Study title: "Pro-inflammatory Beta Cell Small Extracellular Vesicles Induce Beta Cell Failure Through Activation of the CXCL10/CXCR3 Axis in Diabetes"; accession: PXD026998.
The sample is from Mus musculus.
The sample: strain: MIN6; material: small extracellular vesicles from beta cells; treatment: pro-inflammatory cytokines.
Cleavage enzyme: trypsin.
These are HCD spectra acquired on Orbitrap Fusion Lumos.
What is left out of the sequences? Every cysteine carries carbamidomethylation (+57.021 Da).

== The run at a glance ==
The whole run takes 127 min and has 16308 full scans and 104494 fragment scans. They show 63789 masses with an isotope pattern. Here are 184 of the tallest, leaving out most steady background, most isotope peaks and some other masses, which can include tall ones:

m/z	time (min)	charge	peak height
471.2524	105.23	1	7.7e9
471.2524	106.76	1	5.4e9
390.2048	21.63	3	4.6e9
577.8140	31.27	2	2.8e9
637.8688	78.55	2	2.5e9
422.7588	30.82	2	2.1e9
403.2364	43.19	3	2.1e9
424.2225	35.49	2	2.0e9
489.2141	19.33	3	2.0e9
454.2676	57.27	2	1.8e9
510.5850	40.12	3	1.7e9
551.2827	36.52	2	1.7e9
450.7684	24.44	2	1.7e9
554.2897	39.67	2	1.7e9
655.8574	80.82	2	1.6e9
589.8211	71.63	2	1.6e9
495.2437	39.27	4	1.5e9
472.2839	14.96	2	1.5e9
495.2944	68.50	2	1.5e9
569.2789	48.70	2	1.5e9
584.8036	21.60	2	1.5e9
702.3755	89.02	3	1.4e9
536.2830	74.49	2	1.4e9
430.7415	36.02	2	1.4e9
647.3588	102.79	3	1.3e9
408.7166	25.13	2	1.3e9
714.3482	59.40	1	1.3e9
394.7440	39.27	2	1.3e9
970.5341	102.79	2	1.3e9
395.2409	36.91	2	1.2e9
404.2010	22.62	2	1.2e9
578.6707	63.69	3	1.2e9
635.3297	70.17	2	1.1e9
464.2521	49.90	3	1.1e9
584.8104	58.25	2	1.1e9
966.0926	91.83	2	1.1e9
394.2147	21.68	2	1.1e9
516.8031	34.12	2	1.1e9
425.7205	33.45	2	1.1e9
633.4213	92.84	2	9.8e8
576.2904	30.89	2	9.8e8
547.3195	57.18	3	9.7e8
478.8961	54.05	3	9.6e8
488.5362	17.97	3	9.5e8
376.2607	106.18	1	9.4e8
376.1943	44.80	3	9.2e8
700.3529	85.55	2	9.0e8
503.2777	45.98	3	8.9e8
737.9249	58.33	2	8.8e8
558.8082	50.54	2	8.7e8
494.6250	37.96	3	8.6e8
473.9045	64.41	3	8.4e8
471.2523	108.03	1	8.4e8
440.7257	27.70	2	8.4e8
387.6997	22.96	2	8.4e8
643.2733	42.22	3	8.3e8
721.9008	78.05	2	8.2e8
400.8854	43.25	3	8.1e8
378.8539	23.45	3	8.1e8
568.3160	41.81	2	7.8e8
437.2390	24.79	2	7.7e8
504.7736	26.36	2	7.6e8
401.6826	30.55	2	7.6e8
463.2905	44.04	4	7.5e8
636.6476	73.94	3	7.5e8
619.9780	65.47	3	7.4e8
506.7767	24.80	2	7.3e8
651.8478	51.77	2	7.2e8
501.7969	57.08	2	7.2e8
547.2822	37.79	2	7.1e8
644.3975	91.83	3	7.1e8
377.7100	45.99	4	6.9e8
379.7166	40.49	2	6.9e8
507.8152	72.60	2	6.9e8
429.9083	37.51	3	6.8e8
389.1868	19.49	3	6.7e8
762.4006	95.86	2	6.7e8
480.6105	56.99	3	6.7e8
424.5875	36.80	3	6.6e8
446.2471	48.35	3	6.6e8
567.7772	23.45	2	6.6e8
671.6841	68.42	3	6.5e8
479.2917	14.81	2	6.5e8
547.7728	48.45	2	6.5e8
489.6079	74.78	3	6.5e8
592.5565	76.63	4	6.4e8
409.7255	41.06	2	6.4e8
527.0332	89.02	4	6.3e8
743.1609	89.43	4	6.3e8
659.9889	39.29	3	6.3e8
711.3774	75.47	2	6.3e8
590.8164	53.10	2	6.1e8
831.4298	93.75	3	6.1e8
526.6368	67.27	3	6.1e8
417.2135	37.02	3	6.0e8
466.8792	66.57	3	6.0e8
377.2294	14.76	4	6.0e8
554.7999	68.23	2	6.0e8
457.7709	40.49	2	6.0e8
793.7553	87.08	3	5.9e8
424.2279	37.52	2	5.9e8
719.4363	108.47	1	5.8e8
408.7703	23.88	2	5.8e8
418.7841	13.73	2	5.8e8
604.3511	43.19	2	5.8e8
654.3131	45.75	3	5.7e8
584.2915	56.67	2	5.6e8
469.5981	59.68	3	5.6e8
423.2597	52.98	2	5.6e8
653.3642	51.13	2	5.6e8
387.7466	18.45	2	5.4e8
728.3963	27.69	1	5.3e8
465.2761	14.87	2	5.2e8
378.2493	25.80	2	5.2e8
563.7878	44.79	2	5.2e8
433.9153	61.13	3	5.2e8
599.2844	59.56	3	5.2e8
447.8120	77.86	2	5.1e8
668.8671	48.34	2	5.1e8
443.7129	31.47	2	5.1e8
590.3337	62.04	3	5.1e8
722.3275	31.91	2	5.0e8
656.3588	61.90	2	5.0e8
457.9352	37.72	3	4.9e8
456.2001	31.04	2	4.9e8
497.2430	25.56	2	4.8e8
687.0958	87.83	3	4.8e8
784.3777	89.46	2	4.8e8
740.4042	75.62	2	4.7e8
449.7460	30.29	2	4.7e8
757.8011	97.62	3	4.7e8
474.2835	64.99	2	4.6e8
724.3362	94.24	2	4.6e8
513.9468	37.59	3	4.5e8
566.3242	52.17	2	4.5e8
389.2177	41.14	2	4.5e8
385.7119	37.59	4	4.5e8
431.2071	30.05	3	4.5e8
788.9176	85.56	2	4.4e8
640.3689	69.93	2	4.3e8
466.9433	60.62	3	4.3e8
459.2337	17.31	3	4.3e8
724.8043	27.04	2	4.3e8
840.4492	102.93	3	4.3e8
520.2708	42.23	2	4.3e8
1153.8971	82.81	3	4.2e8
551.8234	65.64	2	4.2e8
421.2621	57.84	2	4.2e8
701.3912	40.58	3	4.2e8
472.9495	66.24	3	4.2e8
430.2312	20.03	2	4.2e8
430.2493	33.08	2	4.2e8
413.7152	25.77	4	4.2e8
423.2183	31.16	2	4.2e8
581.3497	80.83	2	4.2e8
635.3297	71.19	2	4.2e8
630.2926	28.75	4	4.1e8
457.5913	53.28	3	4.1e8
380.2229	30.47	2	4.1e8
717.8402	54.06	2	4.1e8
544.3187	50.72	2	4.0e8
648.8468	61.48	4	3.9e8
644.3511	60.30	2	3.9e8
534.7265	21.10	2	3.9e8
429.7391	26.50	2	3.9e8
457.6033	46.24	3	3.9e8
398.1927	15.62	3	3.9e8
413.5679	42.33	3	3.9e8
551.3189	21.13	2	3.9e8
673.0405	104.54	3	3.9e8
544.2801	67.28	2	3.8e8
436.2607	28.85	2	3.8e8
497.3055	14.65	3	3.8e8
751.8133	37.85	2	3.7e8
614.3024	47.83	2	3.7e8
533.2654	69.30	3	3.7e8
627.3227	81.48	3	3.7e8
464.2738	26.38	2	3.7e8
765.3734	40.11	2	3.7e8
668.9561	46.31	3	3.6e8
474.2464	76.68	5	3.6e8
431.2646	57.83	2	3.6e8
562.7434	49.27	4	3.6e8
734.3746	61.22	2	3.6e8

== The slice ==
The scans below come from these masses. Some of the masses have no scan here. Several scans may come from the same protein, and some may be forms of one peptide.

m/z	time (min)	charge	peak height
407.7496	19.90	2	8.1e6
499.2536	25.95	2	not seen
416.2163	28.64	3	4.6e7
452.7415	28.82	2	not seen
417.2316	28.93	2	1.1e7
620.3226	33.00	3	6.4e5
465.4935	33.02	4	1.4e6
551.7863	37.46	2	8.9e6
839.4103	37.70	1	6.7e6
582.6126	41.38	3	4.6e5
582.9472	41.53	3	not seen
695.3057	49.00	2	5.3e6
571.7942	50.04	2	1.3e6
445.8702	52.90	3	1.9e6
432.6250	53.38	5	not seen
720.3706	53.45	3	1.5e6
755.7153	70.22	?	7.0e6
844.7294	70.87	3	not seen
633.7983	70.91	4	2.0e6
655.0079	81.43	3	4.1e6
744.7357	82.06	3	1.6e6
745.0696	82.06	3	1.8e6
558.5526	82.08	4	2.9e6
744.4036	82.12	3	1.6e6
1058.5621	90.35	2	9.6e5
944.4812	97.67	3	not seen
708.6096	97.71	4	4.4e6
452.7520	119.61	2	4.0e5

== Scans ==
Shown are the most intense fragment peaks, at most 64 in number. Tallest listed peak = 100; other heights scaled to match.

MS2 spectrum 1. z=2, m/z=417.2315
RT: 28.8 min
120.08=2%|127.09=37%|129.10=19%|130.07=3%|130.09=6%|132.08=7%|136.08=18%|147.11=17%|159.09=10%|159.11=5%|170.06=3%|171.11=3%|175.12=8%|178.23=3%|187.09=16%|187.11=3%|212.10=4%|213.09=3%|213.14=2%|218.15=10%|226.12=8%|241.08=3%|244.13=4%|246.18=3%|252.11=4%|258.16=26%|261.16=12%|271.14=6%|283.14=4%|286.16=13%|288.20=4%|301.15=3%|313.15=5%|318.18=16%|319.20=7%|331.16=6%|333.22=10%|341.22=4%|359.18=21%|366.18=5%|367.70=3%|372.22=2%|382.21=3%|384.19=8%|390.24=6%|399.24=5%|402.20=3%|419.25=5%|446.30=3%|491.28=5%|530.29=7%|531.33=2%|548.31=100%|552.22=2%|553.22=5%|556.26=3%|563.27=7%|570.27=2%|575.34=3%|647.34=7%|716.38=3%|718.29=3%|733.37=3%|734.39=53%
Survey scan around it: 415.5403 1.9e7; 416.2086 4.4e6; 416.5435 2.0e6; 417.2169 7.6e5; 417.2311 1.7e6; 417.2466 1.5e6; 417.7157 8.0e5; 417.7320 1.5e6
Candidate: VWGTATAK [0.99]
Ions assigned: 129.10 y1-H2O | 130.09 y1-NH3 | 147.11 y1 | 159.09 imm W | 187.11 y4-NH3++ | 218.15 y2 | 226.12 int. ATA-H2O | 244.13 int. ATA | 258.16 a2 | 286.16 b2 | 319.20 y3 | 331.16 int. GTAT | 359.18 y7-NH3++ | 367.70 y7++ | 372.22 y4-H2O | 390.24 y4 | 491.28 y5 | 530.29 y6-H2O | 548.31 y6 | 716.38 y7-H2O | 734.39 y7

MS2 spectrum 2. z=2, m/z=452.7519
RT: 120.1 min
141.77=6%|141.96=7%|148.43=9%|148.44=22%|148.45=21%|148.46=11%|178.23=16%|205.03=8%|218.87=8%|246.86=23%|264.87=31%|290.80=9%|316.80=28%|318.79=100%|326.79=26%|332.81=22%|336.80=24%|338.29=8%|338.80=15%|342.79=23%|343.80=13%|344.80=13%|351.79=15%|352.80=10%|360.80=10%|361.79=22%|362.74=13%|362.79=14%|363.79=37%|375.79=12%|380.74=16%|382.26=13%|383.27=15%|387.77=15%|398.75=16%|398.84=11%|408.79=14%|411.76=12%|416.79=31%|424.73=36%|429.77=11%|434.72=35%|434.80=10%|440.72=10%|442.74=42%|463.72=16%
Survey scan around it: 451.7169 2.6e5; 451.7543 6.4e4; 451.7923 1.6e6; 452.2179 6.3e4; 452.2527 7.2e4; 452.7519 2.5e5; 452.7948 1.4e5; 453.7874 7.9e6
Candidate: unassigned

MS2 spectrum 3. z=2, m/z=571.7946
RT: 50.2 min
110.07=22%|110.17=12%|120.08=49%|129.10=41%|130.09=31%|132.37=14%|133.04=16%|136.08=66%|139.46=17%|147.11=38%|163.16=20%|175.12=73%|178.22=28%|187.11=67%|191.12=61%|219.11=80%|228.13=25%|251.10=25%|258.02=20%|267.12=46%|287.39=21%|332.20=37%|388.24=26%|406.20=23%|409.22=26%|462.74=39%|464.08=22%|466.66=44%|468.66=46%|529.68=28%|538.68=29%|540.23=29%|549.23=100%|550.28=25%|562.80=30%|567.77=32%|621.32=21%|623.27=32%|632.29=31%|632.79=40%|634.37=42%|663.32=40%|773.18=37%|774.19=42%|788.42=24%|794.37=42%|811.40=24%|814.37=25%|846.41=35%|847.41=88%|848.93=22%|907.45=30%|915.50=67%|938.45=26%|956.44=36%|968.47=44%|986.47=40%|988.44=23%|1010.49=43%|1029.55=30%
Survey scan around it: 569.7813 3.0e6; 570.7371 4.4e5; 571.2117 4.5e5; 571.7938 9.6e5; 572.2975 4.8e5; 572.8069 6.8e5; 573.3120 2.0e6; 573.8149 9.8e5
Candidate: FALMYEGRR [0.80]; else none of these [0.20]
Ions assigned: 120.08 imm F | 136.08 imm Y | 175.12 y1 | 191.12 a2 | 219.11 b2 | 332.20 b3 | 388.24 y3 | 406.20 y6++ | 462.74 y7++ | 562.80 parent-H2O++ | 663.32 y5-NH3 | 794.37 b7-H2O | 811.40 y6 | 907.45 y7-NH3 | 968.47 b8

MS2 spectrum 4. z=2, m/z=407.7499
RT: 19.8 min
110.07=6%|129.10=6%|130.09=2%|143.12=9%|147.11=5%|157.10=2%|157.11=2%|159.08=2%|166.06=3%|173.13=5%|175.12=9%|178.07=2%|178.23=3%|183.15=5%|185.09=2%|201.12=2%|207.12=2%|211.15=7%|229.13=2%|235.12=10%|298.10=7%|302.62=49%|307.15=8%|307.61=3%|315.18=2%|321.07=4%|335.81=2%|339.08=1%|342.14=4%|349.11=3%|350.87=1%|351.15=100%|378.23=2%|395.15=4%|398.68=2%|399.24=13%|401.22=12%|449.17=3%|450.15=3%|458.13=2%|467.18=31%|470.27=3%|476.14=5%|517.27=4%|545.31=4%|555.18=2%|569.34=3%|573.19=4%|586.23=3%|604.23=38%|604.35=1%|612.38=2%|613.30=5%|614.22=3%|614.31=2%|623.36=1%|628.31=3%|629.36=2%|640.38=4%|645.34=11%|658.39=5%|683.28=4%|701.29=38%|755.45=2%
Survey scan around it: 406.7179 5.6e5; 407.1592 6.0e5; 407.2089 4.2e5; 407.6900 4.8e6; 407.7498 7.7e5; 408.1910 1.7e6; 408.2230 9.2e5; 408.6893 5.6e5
Candidate: RIAEVAR [0.85]; else none of these [0.15]
Ions assigned: 157.11 y1-H2O | 175.12 y1 | 229.13 y2-NH3 | 399.24 parent-NH3++ | 470.27 b4 | 545.31 y5 | 569.34 b5 | 612.38 a6 | 640.38 b6 | 658.39 y6

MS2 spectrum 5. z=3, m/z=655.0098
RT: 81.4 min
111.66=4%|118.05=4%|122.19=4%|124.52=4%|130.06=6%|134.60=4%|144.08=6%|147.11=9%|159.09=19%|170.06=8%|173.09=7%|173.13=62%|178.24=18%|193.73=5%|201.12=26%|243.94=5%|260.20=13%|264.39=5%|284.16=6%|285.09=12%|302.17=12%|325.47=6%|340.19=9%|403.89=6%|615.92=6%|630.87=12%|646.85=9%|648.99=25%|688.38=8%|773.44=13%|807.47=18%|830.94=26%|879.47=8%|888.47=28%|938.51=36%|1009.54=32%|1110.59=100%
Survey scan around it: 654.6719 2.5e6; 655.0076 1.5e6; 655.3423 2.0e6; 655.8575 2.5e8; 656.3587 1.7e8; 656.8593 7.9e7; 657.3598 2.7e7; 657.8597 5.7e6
Candidate: WDDGLDQYRLTPLELK via the M+1 peak [0.90]
Ions assigned: 147.11 y1 | 159.09 imm W | 260.20 y2 | 340.19 int. PLE | 630.87 y10++ | 648.99 parent-NH3+++ | 688.38 y11++ | 773.44 y13++ | 830.94 y14++ | 879.47 y15-H2O++ | 888.47 y15++

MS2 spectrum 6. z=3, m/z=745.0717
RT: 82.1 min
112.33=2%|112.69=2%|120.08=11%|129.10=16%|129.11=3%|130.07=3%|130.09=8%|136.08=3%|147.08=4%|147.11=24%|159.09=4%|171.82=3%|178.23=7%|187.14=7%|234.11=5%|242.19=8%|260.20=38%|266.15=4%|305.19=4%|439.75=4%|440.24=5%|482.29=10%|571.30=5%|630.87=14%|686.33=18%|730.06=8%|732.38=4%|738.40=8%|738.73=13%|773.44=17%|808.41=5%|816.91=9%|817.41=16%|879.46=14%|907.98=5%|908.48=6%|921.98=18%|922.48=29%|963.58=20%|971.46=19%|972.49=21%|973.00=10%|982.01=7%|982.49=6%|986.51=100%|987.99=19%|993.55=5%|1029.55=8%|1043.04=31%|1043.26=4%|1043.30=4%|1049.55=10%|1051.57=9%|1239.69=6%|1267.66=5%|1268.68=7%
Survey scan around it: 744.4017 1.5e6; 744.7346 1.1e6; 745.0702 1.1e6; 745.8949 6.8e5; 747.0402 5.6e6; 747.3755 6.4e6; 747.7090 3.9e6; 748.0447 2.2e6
Candidate: IRWDDGLDQYRLTPLELK via the M+2 peak [0.90]
Ions assigned: 129.10 y1-H2O | 130.09 y1-NH3 | 136.08 imm Y | 147.11 y1 | 159.09 imm W | 242.19 y2-H2O | 260.20 y2 | 571.30 b4 | 630.87 y10++ | 686.33 b5 | 738.40 parent-H2O+++ | 738.73 parent-NH3+++ | 773.44 y13++ | 808.41 b13-NH3++ | 816.91 b13++ | 817.41 b13++ 13C | 879.46 y15-H2O++ | 921.98 b15++ | 922.48 b15++ 13C | 971.46 b8 | 973.00 y16-NH3++ | 986.51 b16++ | 1043.04 b17++

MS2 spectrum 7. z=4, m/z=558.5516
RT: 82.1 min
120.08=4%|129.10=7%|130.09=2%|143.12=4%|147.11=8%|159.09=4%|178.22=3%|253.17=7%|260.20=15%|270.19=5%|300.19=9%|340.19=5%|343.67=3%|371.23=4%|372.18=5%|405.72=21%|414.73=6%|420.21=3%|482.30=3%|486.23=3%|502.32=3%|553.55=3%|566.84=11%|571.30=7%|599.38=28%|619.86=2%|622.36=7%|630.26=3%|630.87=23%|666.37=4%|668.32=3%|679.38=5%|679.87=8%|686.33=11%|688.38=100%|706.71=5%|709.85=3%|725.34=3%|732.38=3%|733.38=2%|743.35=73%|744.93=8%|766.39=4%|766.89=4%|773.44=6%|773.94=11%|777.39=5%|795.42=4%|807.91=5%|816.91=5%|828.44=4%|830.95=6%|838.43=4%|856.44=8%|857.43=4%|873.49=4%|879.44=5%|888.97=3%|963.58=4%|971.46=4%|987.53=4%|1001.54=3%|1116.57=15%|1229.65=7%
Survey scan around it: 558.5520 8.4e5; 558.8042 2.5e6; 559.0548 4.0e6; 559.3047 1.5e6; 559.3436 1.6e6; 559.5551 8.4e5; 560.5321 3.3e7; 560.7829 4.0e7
Candidate: IRWDDGLDQYRLTPLELK [0.99]
Ions assigned: 129.10 y1-H2O | 130.09 y1-NH3 | 147.11 y1 | 159.09 imm W | 253.17 b2-NH3 | 260.20 y2 | 270.19 b2 | 300.19 y5++ | 340.19 int. PLE | 343.67 b5++ | 371.23 y3-H2O | 372.18 b6++ | 420.21 b7-NH3++ | 486.23 b8++ | 502.32 y4 | 566.84 y9++ | 571.30 b4 | 599.38 y5 | 622.36 y10-NH3++ | 630.87 y10++ | 668.32 b5-H2O | 679.38 y11-H2O++ | 679.87 y11-NH3++ | 686.33 b5 | 688.38 y11++ | 706.71 y17+++ | 709.85 b11++ | 725.34 b6-H2O | 743.35 b6 | 744.93 y12++ | 766.39 b12++ | 766.89 b12++ 13C | 773.44 y13++ | 773.94 y13++ 13C | 807.91 b13-H2O++ | 816.91 b13++ | 828.44 a7 | 830.95 y14++ | 838.43 b7-H2O | 856.44 b7 | 971.46 b8

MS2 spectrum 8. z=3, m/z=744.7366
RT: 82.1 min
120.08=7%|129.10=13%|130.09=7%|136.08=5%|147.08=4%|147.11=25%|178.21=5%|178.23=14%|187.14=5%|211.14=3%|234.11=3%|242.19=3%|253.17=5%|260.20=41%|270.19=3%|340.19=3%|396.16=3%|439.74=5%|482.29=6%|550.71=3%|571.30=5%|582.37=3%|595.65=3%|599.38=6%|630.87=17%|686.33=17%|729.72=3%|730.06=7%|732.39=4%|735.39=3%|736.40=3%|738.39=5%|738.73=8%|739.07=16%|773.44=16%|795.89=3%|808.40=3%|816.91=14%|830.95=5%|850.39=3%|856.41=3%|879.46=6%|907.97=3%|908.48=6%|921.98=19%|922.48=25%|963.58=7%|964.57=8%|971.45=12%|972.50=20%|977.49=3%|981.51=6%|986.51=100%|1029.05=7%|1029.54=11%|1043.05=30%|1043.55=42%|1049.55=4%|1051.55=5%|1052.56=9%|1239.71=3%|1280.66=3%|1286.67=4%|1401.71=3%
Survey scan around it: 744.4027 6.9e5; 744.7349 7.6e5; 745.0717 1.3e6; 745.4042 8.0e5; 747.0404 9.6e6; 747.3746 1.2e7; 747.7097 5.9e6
Candidate: IRWDDGLDQYRLTPLELK via the M+1 peak [0.90]
Ions assigned: 129.10 y1-H2O | 130.09 y1-NH3 | 136.08 imm Y | 147.11 y1 | 211.14 int. PL | 242.19 y2-H2O | 253.17 b2-NH3 | 260.20 y2 | 270.19 b2 | 340.19 int. PLE | 571.30 b4 | 599.38 y5 | 630.87 y10++ | 686.33 b5 | 738.39 parent-H2O+++ | 738.73 parent-NH3+++ | 739.07 parent-NH3+++ 13C | 773.44 y13++ | 808.40 b13-NH3++ | 816.91 b13++ | 830.95 y14++ | 879.46 y15-H2O++ | 921.98 b15++ | 922.48 b15++ 13C | 971.45 b8 | 972.50 y16-H2O++ | 977.49 b16-H2O++ | 981.51 y16++ | 986.51 b16++ | 1043.05 b17++ | 1043.55 b17++ 13C

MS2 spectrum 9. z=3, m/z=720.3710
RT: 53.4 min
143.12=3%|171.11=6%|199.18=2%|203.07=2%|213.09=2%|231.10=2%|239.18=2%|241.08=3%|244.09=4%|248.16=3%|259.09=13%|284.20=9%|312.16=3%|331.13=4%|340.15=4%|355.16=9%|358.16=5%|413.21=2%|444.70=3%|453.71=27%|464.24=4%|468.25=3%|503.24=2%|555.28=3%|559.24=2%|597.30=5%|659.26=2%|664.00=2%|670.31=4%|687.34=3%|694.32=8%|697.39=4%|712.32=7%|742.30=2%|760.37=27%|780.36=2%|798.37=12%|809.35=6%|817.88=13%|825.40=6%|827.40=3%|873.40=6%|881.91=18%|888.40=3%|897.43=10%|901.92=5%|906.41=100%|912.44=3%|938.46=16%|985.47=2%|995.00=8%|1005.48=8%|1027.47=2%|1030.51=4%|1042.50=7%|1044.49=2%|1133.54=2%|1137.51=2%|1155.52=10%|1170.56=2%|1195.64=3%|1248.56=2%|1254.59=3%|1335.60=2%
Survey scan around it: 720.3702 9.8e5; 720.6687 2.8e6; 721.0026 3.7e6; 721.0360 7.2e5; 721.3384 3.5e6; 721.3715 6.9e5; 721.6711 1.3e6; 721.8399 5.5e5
Candidate: VALLQDPEFYEHRKEER [0.90]
Ions assigned: 143.12 a2 | 171.11 b2 | 284.20 b3 | 760.37 y11++ | 817.88 y12++ | 873.40 y13-NH3++ | 881.91 y13++ | 938.46 y14++ | 995.00 y15++ | 1030.51 y16++
Probable second peptide in the scan: EEVPAADLSDQVPDTESETK/3 at m/z 720.67, with 248.16 y2 | 259.09 b2 | 358.16 b3 | 464.24 y4 | 597.30 b6 | 712.32 b7 | 809.35 y7 | 825.40 b8 | 906.41 y8 | 912.44 b9 | 1005.48 y9 | 1133.54 y10 | 1155.52 b11 | 1248.56 y11 | 1254.59 b12 | 1335.60 y12

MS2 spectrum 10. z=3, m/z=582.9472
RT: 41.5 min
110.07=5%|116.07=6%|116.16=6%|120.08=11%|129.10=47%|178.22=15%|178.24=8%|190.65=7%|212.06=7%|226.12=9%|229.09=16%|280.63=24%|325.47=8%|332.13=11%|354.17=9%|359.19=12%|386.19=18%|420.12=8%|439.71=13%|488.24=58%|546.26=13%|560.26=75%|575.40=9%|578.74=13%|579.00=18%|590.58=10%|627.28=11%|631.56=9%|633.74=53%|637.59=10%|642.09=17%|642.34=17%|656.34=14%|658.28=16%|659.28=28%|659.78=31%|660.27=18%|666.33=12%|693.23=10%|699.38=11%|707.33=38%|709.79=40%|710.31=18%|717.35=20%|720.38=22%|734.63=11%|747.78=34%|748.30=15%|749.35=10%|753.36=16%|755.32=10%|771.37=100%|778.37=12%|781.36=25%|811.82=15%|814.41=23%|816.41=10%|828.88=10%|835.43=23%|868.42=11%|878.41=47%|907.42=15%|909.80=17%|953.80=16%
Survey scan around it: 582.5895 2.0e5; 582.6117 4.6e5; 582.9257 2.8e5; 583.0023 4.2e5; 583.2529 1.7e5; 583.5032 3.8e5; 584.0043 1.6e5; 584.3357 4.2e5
Candidate: LAREGEDPPDGFM[Oxidation]APK via the M+1 peak [0.85]; else none of these [0.15]
Ions assigned: 120.08 imm F | 129.10 y1-H2O | 386.19 b7++ | 439.71 y8++ | 488.24 y9++ | 560.26 b11-H2O++ | 656.34 b6 | 666.33 y6 | 753.36 b7-H2O | 771.37 b7 | 781.36 y7 | 814.41 y8-CH4SO | 868.42 b8 | 878.41 y8

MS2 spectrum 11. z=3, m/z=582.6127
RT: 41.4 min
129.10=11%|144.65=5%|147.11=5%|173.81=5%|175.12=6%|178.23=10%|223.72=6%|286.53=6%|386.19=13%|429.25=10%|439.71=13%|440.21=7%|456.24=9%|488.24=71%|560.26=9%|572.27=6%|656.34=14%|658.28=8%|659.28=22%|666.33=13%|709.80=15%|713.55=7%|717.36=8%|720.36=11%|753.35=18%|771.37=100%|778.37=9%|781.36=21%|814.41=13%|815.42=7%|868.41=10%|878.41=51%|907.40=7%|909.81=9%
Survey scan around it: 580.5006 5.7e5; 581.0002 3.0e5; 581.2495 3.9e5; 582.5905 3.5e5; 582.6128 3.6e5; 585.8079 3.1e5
Candidate: LAREGEDPPDGFM[Oxidation]APK [0.90]
Ions assigned: 129.10 y1-H2O | 147.11 y1 | 386.19 b7++ | 439.71 y8++ | 456.24 y9-CH4SO++ | 488.24 y9++ | 560.26 b11-H2O++ | 656.34 b6 | 666.33 y6 | 717.36 y7-CH4SO | 753.35 b7-H2O | 771.37 b7 | 781.36 y7 | 814.41 y8-CH4SO | 868.41 b8 | 878.41 y8

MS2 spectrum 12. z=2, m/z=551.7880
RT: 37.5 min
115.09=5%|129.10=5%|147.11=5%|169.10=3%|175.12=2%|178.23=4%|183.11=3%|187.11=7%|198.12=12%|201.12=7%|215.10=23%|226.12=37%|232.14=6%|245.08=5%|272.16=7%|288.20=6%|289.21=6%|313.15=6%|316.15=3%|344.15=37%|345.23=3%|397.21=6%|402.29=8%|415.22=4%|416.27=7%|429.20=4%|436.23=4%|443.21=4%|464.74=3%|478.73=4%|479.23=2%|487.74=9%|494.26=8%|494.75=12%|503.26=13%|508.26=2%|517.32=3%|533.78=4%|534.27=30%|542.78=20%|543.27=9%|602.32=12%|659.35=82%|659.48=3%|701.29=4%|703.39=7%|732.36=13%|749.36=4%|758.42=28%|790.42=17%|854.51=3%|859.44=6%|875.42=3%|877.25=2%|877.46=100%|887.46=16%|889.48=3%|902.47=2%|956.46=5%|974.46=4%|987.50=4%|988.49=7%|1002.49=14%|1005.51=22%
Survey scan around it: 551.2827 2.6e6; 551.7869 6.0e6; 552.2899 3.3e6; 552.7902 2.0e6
Candidate: PQSSWDRVK [0.99]
Ions assigned: 129.10 y1-H2O | 147.11 y1 | 198.12 a2 | 226.12 b2 | 313.15 b3 | 402.29 y3 | 429.20 b7++ | 478.73 b8++ | 494.26 y8-H2O++ | 494.75 y8-NH3++ | 503.26 y8++ | 517.32 y4 | 542.78 parent-H2O++ | 543.27 parent-NH3++ | 701.29 b6 | 703.39 y5 | 790.42 y6 | 859.44 y7-H2O | 877.46 y7 | 956.46 b8 | 987.50 y8-H2O | 988.49 y8-NH3 | 1005.51 y8

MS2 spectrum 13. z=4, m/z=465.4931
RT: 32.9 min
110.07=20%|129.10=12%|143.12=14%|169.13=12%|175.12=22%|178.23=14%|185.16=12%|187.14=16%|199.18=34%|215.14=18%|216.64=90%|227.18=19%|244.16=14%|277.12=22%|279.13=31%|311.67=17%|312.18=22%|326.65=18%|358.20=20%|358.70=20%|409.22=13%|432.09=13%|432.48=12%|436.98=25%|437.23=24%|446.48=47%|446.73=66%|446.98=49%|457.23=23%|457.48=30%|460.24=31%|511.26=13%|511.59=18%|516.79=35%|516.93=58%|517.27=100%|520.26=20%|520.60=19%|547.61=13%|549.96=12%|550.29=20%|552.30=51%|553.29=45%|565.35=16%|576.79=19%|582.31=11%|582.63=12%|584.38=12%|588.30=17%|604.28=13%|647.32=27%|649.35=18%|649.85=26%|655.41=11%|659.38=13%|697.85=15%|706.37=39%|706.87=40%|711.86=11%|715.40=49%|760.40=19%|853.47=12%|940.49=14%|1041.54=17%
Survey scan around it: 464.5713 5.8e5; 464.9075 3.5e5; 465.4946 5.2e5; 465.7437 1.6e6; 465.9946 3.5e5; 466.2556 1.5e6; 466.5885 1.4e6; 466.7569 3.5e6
Candidate: NPVHNGHALLMQDTRR [0.99]
Ions assigned: 110.07 imm H | 175.12 y1 | 216.64 y3++ | 436.98 y15++++ | 437.23 y15++++ 13C | 460.24 y7++ | 516.79 y8++ | 516.93 y13+++ | 549.96 y14+++ | 550.29 y14+++ 13C | 552.30 y9++ | 582.31 y15+++ | 649.35 y11++ | 649.85 y11++ 13C | 697.85 y12-NH3++ | 706.37 y12++ | 706.87 y12++ 13C | 940.49 b9

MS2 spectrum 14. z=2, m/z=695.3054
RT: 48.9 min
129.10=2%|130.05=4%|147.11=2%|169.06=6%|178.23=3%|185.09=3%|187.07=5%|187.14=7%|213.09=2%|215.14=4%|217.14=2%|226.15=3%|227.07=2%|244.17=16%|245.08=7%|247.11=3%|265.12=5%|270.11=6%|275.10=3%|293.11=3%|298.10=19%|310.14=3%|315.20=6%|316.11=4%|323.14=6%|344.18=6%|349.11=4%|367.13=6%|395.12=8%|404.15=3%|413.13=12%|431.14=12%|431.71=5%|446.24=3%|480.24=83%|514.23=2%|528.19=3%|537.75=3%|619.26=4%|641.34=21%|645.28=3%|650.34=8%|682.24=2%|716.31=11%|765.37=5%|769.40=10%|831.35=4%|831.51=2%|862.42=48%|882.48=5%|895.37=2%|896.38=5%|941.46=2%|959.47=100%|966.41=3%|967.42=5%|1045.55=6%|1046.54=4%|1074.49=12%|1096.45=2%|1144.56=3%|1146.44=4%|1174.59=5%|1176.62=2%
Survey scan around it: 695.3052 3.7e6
Candidate: EGEDPPDGFMAPK [0.99]
Ions assigned: 129.10 y1-H2O | 147.11 y1 | 169.06 b2-H2O | 185.09 int. DP-CO | 187.07 b2 | 213.09 int. DP | 226.15 y2-H2O | 227.07 int. ED-H2O | 244.17 y2 | 245.08 int. ED | 270.11 int. PDG | 298.10 b3-H2O | 310.14 int. DPP | 315.20 y3 | 316.11 b3 | 413.13 b4-H2O | 431.14 b4 | 431.71 y8++ | 446.24 y4 | 480.24 y9++ | 514.23 int. PPDGF | 528.19 b5 | 537.75 y10++ | 619.26 int. PDGFMA | 650.34 y6 | 765.37 y7 | 862.42 y8 | 941.46 y9-H2O | 959.47 y9 | 1074.49 y10 | 1146.44 b11

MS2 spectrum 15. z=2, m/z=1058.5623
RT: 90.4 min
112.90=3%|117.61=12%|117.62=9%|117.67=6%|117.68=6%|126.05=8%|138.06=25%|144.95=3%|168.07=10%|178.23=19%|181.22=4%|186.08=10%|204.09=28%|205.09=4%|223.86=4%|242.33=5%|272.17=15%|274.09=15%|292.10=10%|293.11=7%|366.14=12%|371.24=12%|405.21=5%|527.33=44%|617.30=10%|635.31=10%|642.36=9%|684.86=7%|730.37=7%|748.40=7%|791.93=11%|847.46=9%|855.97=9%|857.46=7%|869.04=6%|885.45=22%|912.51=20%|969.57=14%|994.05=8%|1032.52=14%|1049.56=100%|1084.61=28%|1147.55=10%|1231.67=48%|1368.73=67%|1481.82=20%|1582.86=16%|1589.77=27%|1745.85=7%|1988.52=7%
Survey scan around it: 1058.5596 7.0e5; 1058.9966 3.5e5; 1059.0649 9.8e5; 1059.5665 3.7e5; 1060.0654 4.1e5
Candidate: EYLQTLHFDTLLDGVVPR [0.99]
Ions assigned: 272.17 y2 | 293.11 b2 | 371.24 y3 | 527.33 y5 | 617.30 b5-H2O | 635.31 b5 | 642.36 y6 | 684.86 y12++ | 730.37 b6-H2O | 748.40 b6 | 791.93 y14++ | 847.46 y15-NH3++ | 855.97 y15++ | 857.46 a7 | 885.45 b7 | 912.51 y16++ | 969.57 y9 | 994.05 y17++ | 1032.52 b8 | 1049.56 parent-H2O++ | 1084.61 y10 | 1147.55 b9 | 1231.67 y11 | 1368.73 y12 | 1481.82 y13 | 1582.86 y14 | 1589.77 b13 | 1745.85 b15

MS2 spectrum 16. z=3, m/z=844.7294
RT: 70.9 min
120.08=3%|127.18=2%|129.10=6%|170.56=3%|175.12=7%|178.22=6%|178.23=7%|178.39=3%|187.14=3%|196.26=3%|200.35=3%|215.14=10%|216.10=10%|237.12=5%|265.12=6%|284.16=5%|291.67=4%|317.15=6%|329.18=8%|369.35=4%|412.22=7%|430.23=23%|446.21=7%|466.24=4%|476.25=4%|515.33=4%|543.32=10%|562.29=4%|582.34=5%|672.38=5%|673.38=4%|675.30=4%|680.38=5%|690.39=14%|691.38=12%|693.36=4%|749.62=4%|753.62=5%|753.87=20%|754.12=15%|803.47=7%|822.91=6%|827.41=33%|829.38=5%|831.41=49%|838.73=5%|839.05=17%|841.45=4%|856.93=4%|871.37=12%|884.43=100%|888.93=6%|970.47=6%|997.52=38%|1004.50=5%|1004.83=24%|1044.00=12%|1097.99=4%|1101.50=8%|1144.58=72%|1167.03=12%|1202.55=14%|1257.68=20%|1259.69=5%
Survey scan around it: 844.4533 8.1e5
Candidate: KAMDFYDPARHEEFDFISGTR [0.90]
Ions assigned: 120.08 imm F | 175.12 y1 | 446.21 b4 | 680.38 y6 | 822.91 y14-NH3++ | 831.41 y14++ | 838.73 parent-H2O+++ | 839.05 parent-NH3+++ | 871.37 b7 | 888.93 y15++ | 970.47 y16++ | 1044.00 y17++ | 1101.50 y18++ | 1167.03 y19++ | 1202.55 y20++

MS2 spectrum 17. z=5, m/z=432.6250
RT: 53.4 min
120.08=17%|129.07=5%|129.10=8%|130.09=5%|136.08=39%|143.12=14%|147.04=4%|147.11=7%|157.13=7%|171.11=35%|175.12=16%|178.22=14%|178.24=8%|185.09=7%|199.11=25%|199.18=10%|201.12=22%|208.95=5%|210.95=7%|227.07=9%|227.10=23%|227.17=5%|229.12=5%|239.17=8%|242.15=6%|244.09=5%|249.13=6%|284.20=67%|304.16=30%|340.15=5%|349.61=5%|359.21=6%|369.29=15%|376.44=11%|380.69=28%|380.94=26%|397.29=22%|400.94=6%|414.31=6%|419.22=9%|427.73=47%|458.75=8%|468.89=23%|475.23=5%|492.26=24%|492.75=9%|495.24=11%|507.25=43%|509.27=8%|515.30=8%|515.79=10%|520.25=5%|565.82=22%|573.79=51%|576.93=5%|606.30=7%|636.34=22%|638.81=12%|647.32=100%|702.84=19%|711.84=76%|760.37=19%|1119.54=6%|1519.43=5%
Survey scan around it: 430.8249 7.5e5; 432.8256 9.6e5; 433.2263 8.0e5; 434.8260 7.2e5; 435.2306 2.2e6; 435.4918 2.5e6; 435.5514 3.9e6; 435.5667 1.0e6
Same neutral mass as scan 9, in a different charge state and at about the same time. The peaks in common include that scan's b2, b3 and y11++.
Candidate: VALLQDPEFYEHRKEER [0.99]
Ions assigned: 120.08 imm F | 136.08 imm Y | 143.12 a2 | 171.11 b2 | 175.12 y1 | 199.11 int. PE-CO | 227.10 int. PE | 242.15 int. LQ | 244.09 int. QD | 284.20 b3 | 304.16 y2 | 359.21 y5++ | 369.29 a4 | 397.29 b4 | 419.22 y6-NH3++ | 427.73 y6++ | 492.26 y7++ | 507.25 y11+++ | 573.79 y8++ | 638.81 y9-NH3++ | 647.32 y9++ | 702.84 y10-H2O++ | 711.84 y10++ | 760.37 y11++

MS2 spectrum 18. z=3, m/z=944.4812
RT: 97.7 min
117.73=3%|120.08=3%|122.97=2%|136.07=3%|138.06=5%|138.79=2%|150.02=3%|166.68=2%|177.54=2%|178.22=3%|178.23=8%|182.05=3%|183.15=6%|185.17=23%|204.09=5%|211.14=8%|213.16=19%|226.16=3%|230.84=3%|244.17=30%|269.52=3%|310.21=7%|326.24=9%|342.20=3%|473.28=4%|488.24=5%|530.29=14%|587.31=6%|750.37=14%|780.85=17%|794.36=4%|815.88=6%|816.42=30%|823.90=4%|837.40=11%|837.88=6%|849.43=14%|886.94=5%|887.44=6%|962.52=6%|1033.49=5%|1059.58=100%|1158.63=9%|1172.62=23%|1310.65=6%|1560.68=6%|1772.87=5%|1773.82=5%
Candidate: IVLLDESFHPLNELVPLVYVEDPK, carrying an iron(III) ion in place of three protons (+52.911 Da) at an undetermined site [0.40]; else none of these [0.60]
Ions assigned: 120.08 imm F | 136.07 imm Y | 183.15 int. PL-CO | 185.17 a2 | 211.14 int. PL | 213.16 b2 | 226.16 y2-H2O | 244.17 y2 | 310.21 int. LVP | 326.24 b3 | 342.20 int. LLD | 473.28 int. PLVY | 488.24 y4 | 530.29 y9++ | 587.31 y5 | 750.37 y6 | 780.85 b13++ | 837.40 b14++ | 849.43 y7 | 886.94 b15++ | 887.44 b15++ 13C | 962.52 y8 | 1059.58 y9 | 1158.63 y10 | 1560.68 b13 | 1772.87 b15

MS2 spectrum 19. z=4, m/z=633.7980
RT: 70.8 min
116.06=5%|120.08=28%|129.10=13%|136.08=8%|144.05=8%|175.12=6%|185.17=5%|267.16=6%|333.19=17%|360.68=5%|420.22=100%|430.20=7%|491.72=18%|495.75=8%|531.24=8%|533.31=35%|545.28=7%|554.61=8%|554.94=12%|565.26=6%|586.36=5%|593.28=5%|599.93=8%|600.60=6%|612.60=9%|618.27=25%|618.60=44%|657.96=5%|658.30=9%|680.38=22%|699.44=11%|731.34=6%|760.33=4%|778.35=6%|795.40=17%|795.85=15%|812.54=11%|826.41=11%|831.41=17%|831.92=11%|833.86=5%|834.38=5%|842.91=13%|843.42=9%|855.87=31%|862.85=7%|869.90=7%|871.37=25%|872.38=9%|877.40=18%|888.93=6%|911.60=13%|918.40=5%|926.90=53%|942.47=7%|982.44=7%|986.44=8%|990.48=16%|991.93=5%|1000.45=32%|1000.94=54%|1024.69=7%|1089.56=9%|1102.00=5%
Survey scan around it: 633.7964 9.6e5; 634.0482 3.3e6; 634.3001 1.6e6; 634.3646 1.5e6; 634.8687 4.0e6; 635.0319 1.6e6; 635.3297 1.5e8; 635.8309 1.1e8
The same neutral mass as scan 16, in a different charge state and at about the same time. Shared peaks include that scan's b7, y1, y6, y14++ and y15++.
Candidate: KAMDFYDPARHEEFDFISGTR [0.99]
Ions assigned: 120.08 imm F | 136.08 imm Y | 175.12 y1 | 267.16 y5++ | 333.19 y3 | 420.22 y4 | 533.31 y5 | 554.61 y14+++ | 554.94 y14+++ 13C | 593.28 b5 | 618.27 b15+++ | 618.60 b15+++ 13C | 658.30 b11-NH3++ | 680.38 y6 | 731.34 b12++ | 778.35 y19+++ | 795.40 y7 | 795.85 b13++ | 831.41 y14++ | 871.37 b7 | 888.93 y15++ | 918.40 b15-NH3++ | 926.90 b15++ | 942.47 y8 | 991.93 b16-NH3++ | 1000.45 b16++

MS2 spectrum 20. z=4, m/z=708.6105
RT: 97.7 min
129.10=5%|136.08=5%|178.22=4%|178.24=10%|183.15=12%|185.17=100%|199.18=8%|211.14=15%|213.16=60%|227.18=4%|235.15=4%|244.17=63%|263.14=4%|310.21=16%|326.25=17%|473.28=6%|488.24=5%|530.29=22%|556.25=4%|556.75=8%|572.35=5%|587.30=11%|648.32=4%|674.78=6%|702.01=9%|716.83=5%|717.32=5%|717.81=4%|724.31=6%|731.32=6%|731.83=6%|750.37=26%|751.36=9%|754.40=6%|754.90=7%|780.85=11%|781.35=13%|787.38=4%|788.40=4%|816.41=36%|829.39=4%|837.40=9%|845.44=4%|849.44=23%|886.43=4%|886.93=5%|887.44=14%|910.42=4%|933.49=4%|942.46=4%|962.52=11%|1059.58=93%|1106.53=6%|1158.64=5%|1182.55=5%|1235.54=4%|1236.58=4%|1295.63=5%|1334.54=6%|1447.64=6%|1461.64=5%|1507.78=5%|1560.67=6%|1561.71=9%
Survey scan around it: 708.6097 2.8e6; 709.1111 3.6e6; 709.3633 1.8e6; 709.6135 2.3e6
Candidate: IVLLDESFHPLNELVPLVYVEDPK plus an iron(III) ion in place of three protons (+52.911 Da), site not determined [0.40]; else none of these [0.60]
Ions assigned: 129.10 y1-H2O | 136.08 imm Y | 183.15 int. PL-CO | 185.17 a2 | 199.18 int. LL-CO | 211.14 int. PL | 213.16 b2 | 227.18 int. LL | 235.15 int. VY-CO | 244.17 y2 | 263.14 int. VY | 310.21 int. LVP | 326.25 b3 | 473.28 int. PLVY | 488.24 y4 | 530.29 y9++ | 572.35 int. PLVYV | 587.30 y5 | 750.37 y6 | 780.85 b13++ | 781.35 b13++ 13C | 837.40 b14++ | 849.44 y7 | 886.93 b15++ | 962.52 y8 | 1059.58 y9 | 1158.64 y10

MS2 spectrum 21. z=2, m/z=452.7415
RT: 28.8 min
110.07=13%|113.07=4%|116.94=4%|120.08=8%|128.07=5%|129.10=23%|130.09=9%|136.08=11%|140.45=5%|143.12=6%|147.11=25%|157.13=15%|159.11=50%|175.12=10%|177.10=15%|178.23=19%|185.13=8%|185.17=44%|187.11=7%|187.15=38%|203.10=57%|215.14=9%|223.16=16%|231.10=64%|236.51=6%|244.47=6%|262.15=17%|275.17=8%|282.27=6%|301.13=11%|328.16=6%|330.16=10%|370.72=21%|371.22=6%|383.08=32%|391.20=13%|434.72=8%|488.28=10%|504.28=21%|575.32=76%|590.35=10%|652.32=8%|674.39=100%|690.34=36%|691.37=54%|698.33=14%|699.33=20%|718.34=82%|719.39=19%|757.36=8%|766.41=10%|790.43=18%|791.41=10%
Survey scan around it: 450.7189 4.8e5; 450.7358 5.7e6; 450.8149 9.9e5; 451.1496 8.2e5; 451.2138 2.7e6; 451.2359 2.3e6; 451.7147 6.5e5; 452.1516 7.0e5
Candidate: TEVAIESR [0.99]
Ions assigned: 175.12 y1 | 203.10 a2 | 231.10 b2 | 262.15 y2 | 330.16 b3 | 391.20 y3 | 504.28 y4 | 575.32 y5 | 674.39 y6

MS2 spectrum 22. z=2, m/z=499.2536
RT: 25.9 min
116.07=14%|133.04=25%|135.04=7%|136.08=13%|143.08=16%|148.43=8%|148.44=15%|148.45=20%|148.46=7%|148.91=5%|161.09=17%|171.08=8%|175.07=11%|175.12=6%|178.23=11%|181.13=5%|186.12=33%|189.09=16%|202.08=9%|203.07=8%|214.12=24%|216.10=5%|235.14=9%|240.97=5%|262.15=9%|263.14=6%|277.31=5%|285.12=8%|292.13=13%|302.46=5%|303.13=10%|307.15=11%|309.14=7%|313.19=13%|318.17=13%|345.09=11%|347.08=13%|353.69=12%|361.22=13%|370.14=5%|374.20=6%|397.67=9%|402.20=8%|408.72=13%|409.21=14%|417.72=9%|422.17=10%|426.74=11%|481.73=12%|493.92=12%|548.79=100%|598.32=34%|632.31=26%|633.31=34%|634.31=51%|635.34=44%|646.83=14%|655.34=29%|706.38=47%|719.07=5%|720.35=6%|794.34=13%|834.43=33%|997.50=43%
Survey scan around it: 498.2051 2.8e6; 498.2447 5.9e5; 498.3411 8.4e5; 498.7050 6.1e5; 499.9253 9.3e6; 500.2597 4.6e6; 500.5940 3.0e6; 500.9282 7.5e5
Candidate: YQAHHVSR [0.99]
Ions assigned: 136.08 imm Y | 175.12 y1 | 262.15 y2 | 292.13 b2 | 318.17 y5++ | 353.69 y6++ | 361.22 y3 | 408.72 y7-H2O++ | 409.21 y7-NH3++ | 417.72 y7++ | 635.34 y5 | 706.38 y6 | 834.43 y7

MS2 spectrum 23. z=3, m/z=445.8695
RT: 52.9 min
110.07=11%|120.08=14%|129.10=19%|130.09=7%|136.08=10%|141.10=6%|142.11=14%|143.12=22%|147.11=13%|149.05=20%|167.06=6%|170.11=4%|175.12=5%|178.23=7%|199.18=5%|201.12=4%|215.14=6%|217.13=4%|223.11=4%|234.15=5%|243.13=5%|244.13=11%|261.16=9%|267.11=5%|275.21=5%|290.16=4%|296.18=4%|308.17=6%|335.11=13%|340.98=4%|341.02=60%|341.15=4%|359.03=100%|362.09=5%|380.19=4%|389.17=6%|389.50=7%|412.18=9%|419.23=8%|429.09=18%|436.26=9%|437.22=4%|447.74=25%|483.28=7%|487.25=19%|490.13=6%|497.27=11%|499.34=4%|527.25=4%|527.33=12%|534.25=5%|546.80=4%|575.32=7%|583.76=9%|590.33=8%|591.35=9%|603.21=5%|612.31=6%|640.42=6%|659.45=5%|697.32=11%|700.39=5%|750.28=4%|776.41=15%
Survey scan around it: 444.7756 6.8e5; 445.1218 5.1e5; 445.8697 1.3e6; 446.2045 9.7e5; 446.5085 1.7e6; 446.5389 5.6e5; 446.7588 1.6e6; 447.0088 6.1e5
Candidate: GIHELFVPENK and an iron(III) ion in place of three protons (+52.911 Da), position not fixed by the fragments [0.90]
Ions assigned: 110.07 imm H | 120.08 imm F | 129.10 y1-H2O | 130.09 y1-NH3 | 143.12 a2 | 147.11 y1 | 244.13 y4++ | 261.16 y2 | 290.16 b3-H2O | 308.17 b3 | 389.17 y9+++ | 389.50 y9+++ 13C | 487.25 y4 | 490.13 b4 | 603.21 b5 | 750.28 b6

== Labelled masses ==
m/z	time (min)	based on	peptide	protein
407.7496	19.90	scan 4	RIAEVAR	Papss2
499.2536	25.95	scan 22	YQAHHVSR	Papss2 (or a close relative)
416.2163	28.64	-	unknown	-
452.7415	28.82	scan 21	TEVAIESR	Dus3l
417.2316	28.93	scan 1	VWGTATAK	Papss2
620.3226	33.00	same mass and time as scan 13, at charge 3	NPVHNGHALLMQDTRR	Papss2
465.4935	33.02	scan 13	NPVHNGHALLMQDTRR	Papss2
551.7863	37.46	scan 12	PQSSWDRVK	-
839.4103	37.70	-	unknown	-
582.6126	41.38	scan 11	LAREGEDPPDGFM[Oxidation]APK	Papss2
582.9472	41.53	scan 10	LAREGEDPPDGFM[Oxidation]APK via the M+1 peak	Papss2
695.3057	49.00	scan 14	EGEDPPDGFMAPK	Papss2
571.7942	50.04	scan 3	FALMYEGRR (uncertain)	Papss2, if the peptide is right
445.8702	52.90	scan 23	GIHELFVPENK and an iron(III) ion in place of three protons (+52.911 Da), position not fixed by the fragments	Papss2
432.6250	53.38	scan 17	VALLQDPEFYEHRKEER	Papss2
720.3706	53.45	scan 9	VALLQDPEFYEHRKEER	Papss2
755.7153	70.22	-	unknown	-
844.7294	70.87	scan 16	KAMDFYDPARHEEFDFISGTR	Papss2
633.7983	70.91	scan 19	KAMDFYDPARHEEFDFISGTR	Papss2
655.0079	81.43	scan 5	WDDGLDQYRLTPLELK via the M+1 peak	Papss2
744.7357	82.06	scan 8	IRWDDGLDQYRLTPLELK via the M+1 peak	Papss2
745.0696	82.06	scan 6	IRWDDGLDQYRLTPLELK via the M+2 peak	Papss2
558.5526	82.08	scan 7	IRWDDGLDQYRLTPLELK	Papss2
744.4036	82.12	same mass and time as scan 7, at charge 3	IRWDDGLDQYRLTPLELK	Papss2
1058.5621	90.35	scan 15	EYLQTLHFDTLLDGVVPR	Papss2
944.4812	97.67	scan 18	IVLLDESFHPLNELVPLVYVEDPK with an iron(III) ion in place of three protons (+52.911 Da) (unlocalised) (only a guess)	-
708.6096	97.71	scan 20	IVLLDESFHPLNELVPLVYVEDPK, carrying an iron(III) ion in place of three protons (+52.911 Da) at an undetermined site (only a guess)	-
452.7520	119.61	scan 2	unknown	-

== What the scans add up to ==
- Scans 1, 4, 5, 6, 7, 8, 9, 10, 11, 13, 14, 15, 16, 17, 19, 22 and 23: 12 peptides of Bifunctional 3'-phosphoadenosine 5'-phosphosulfate synthase 2 (Papss2, O88428). These scans cover residues 21-28, 103-109, 224-234, 277-294, 331-347, 351-358, 383-400, 418-433, 566-586 and 590-605 of its 621 residues. 1 of the peptides could also come from a close relative. Scan 3 may belong here too.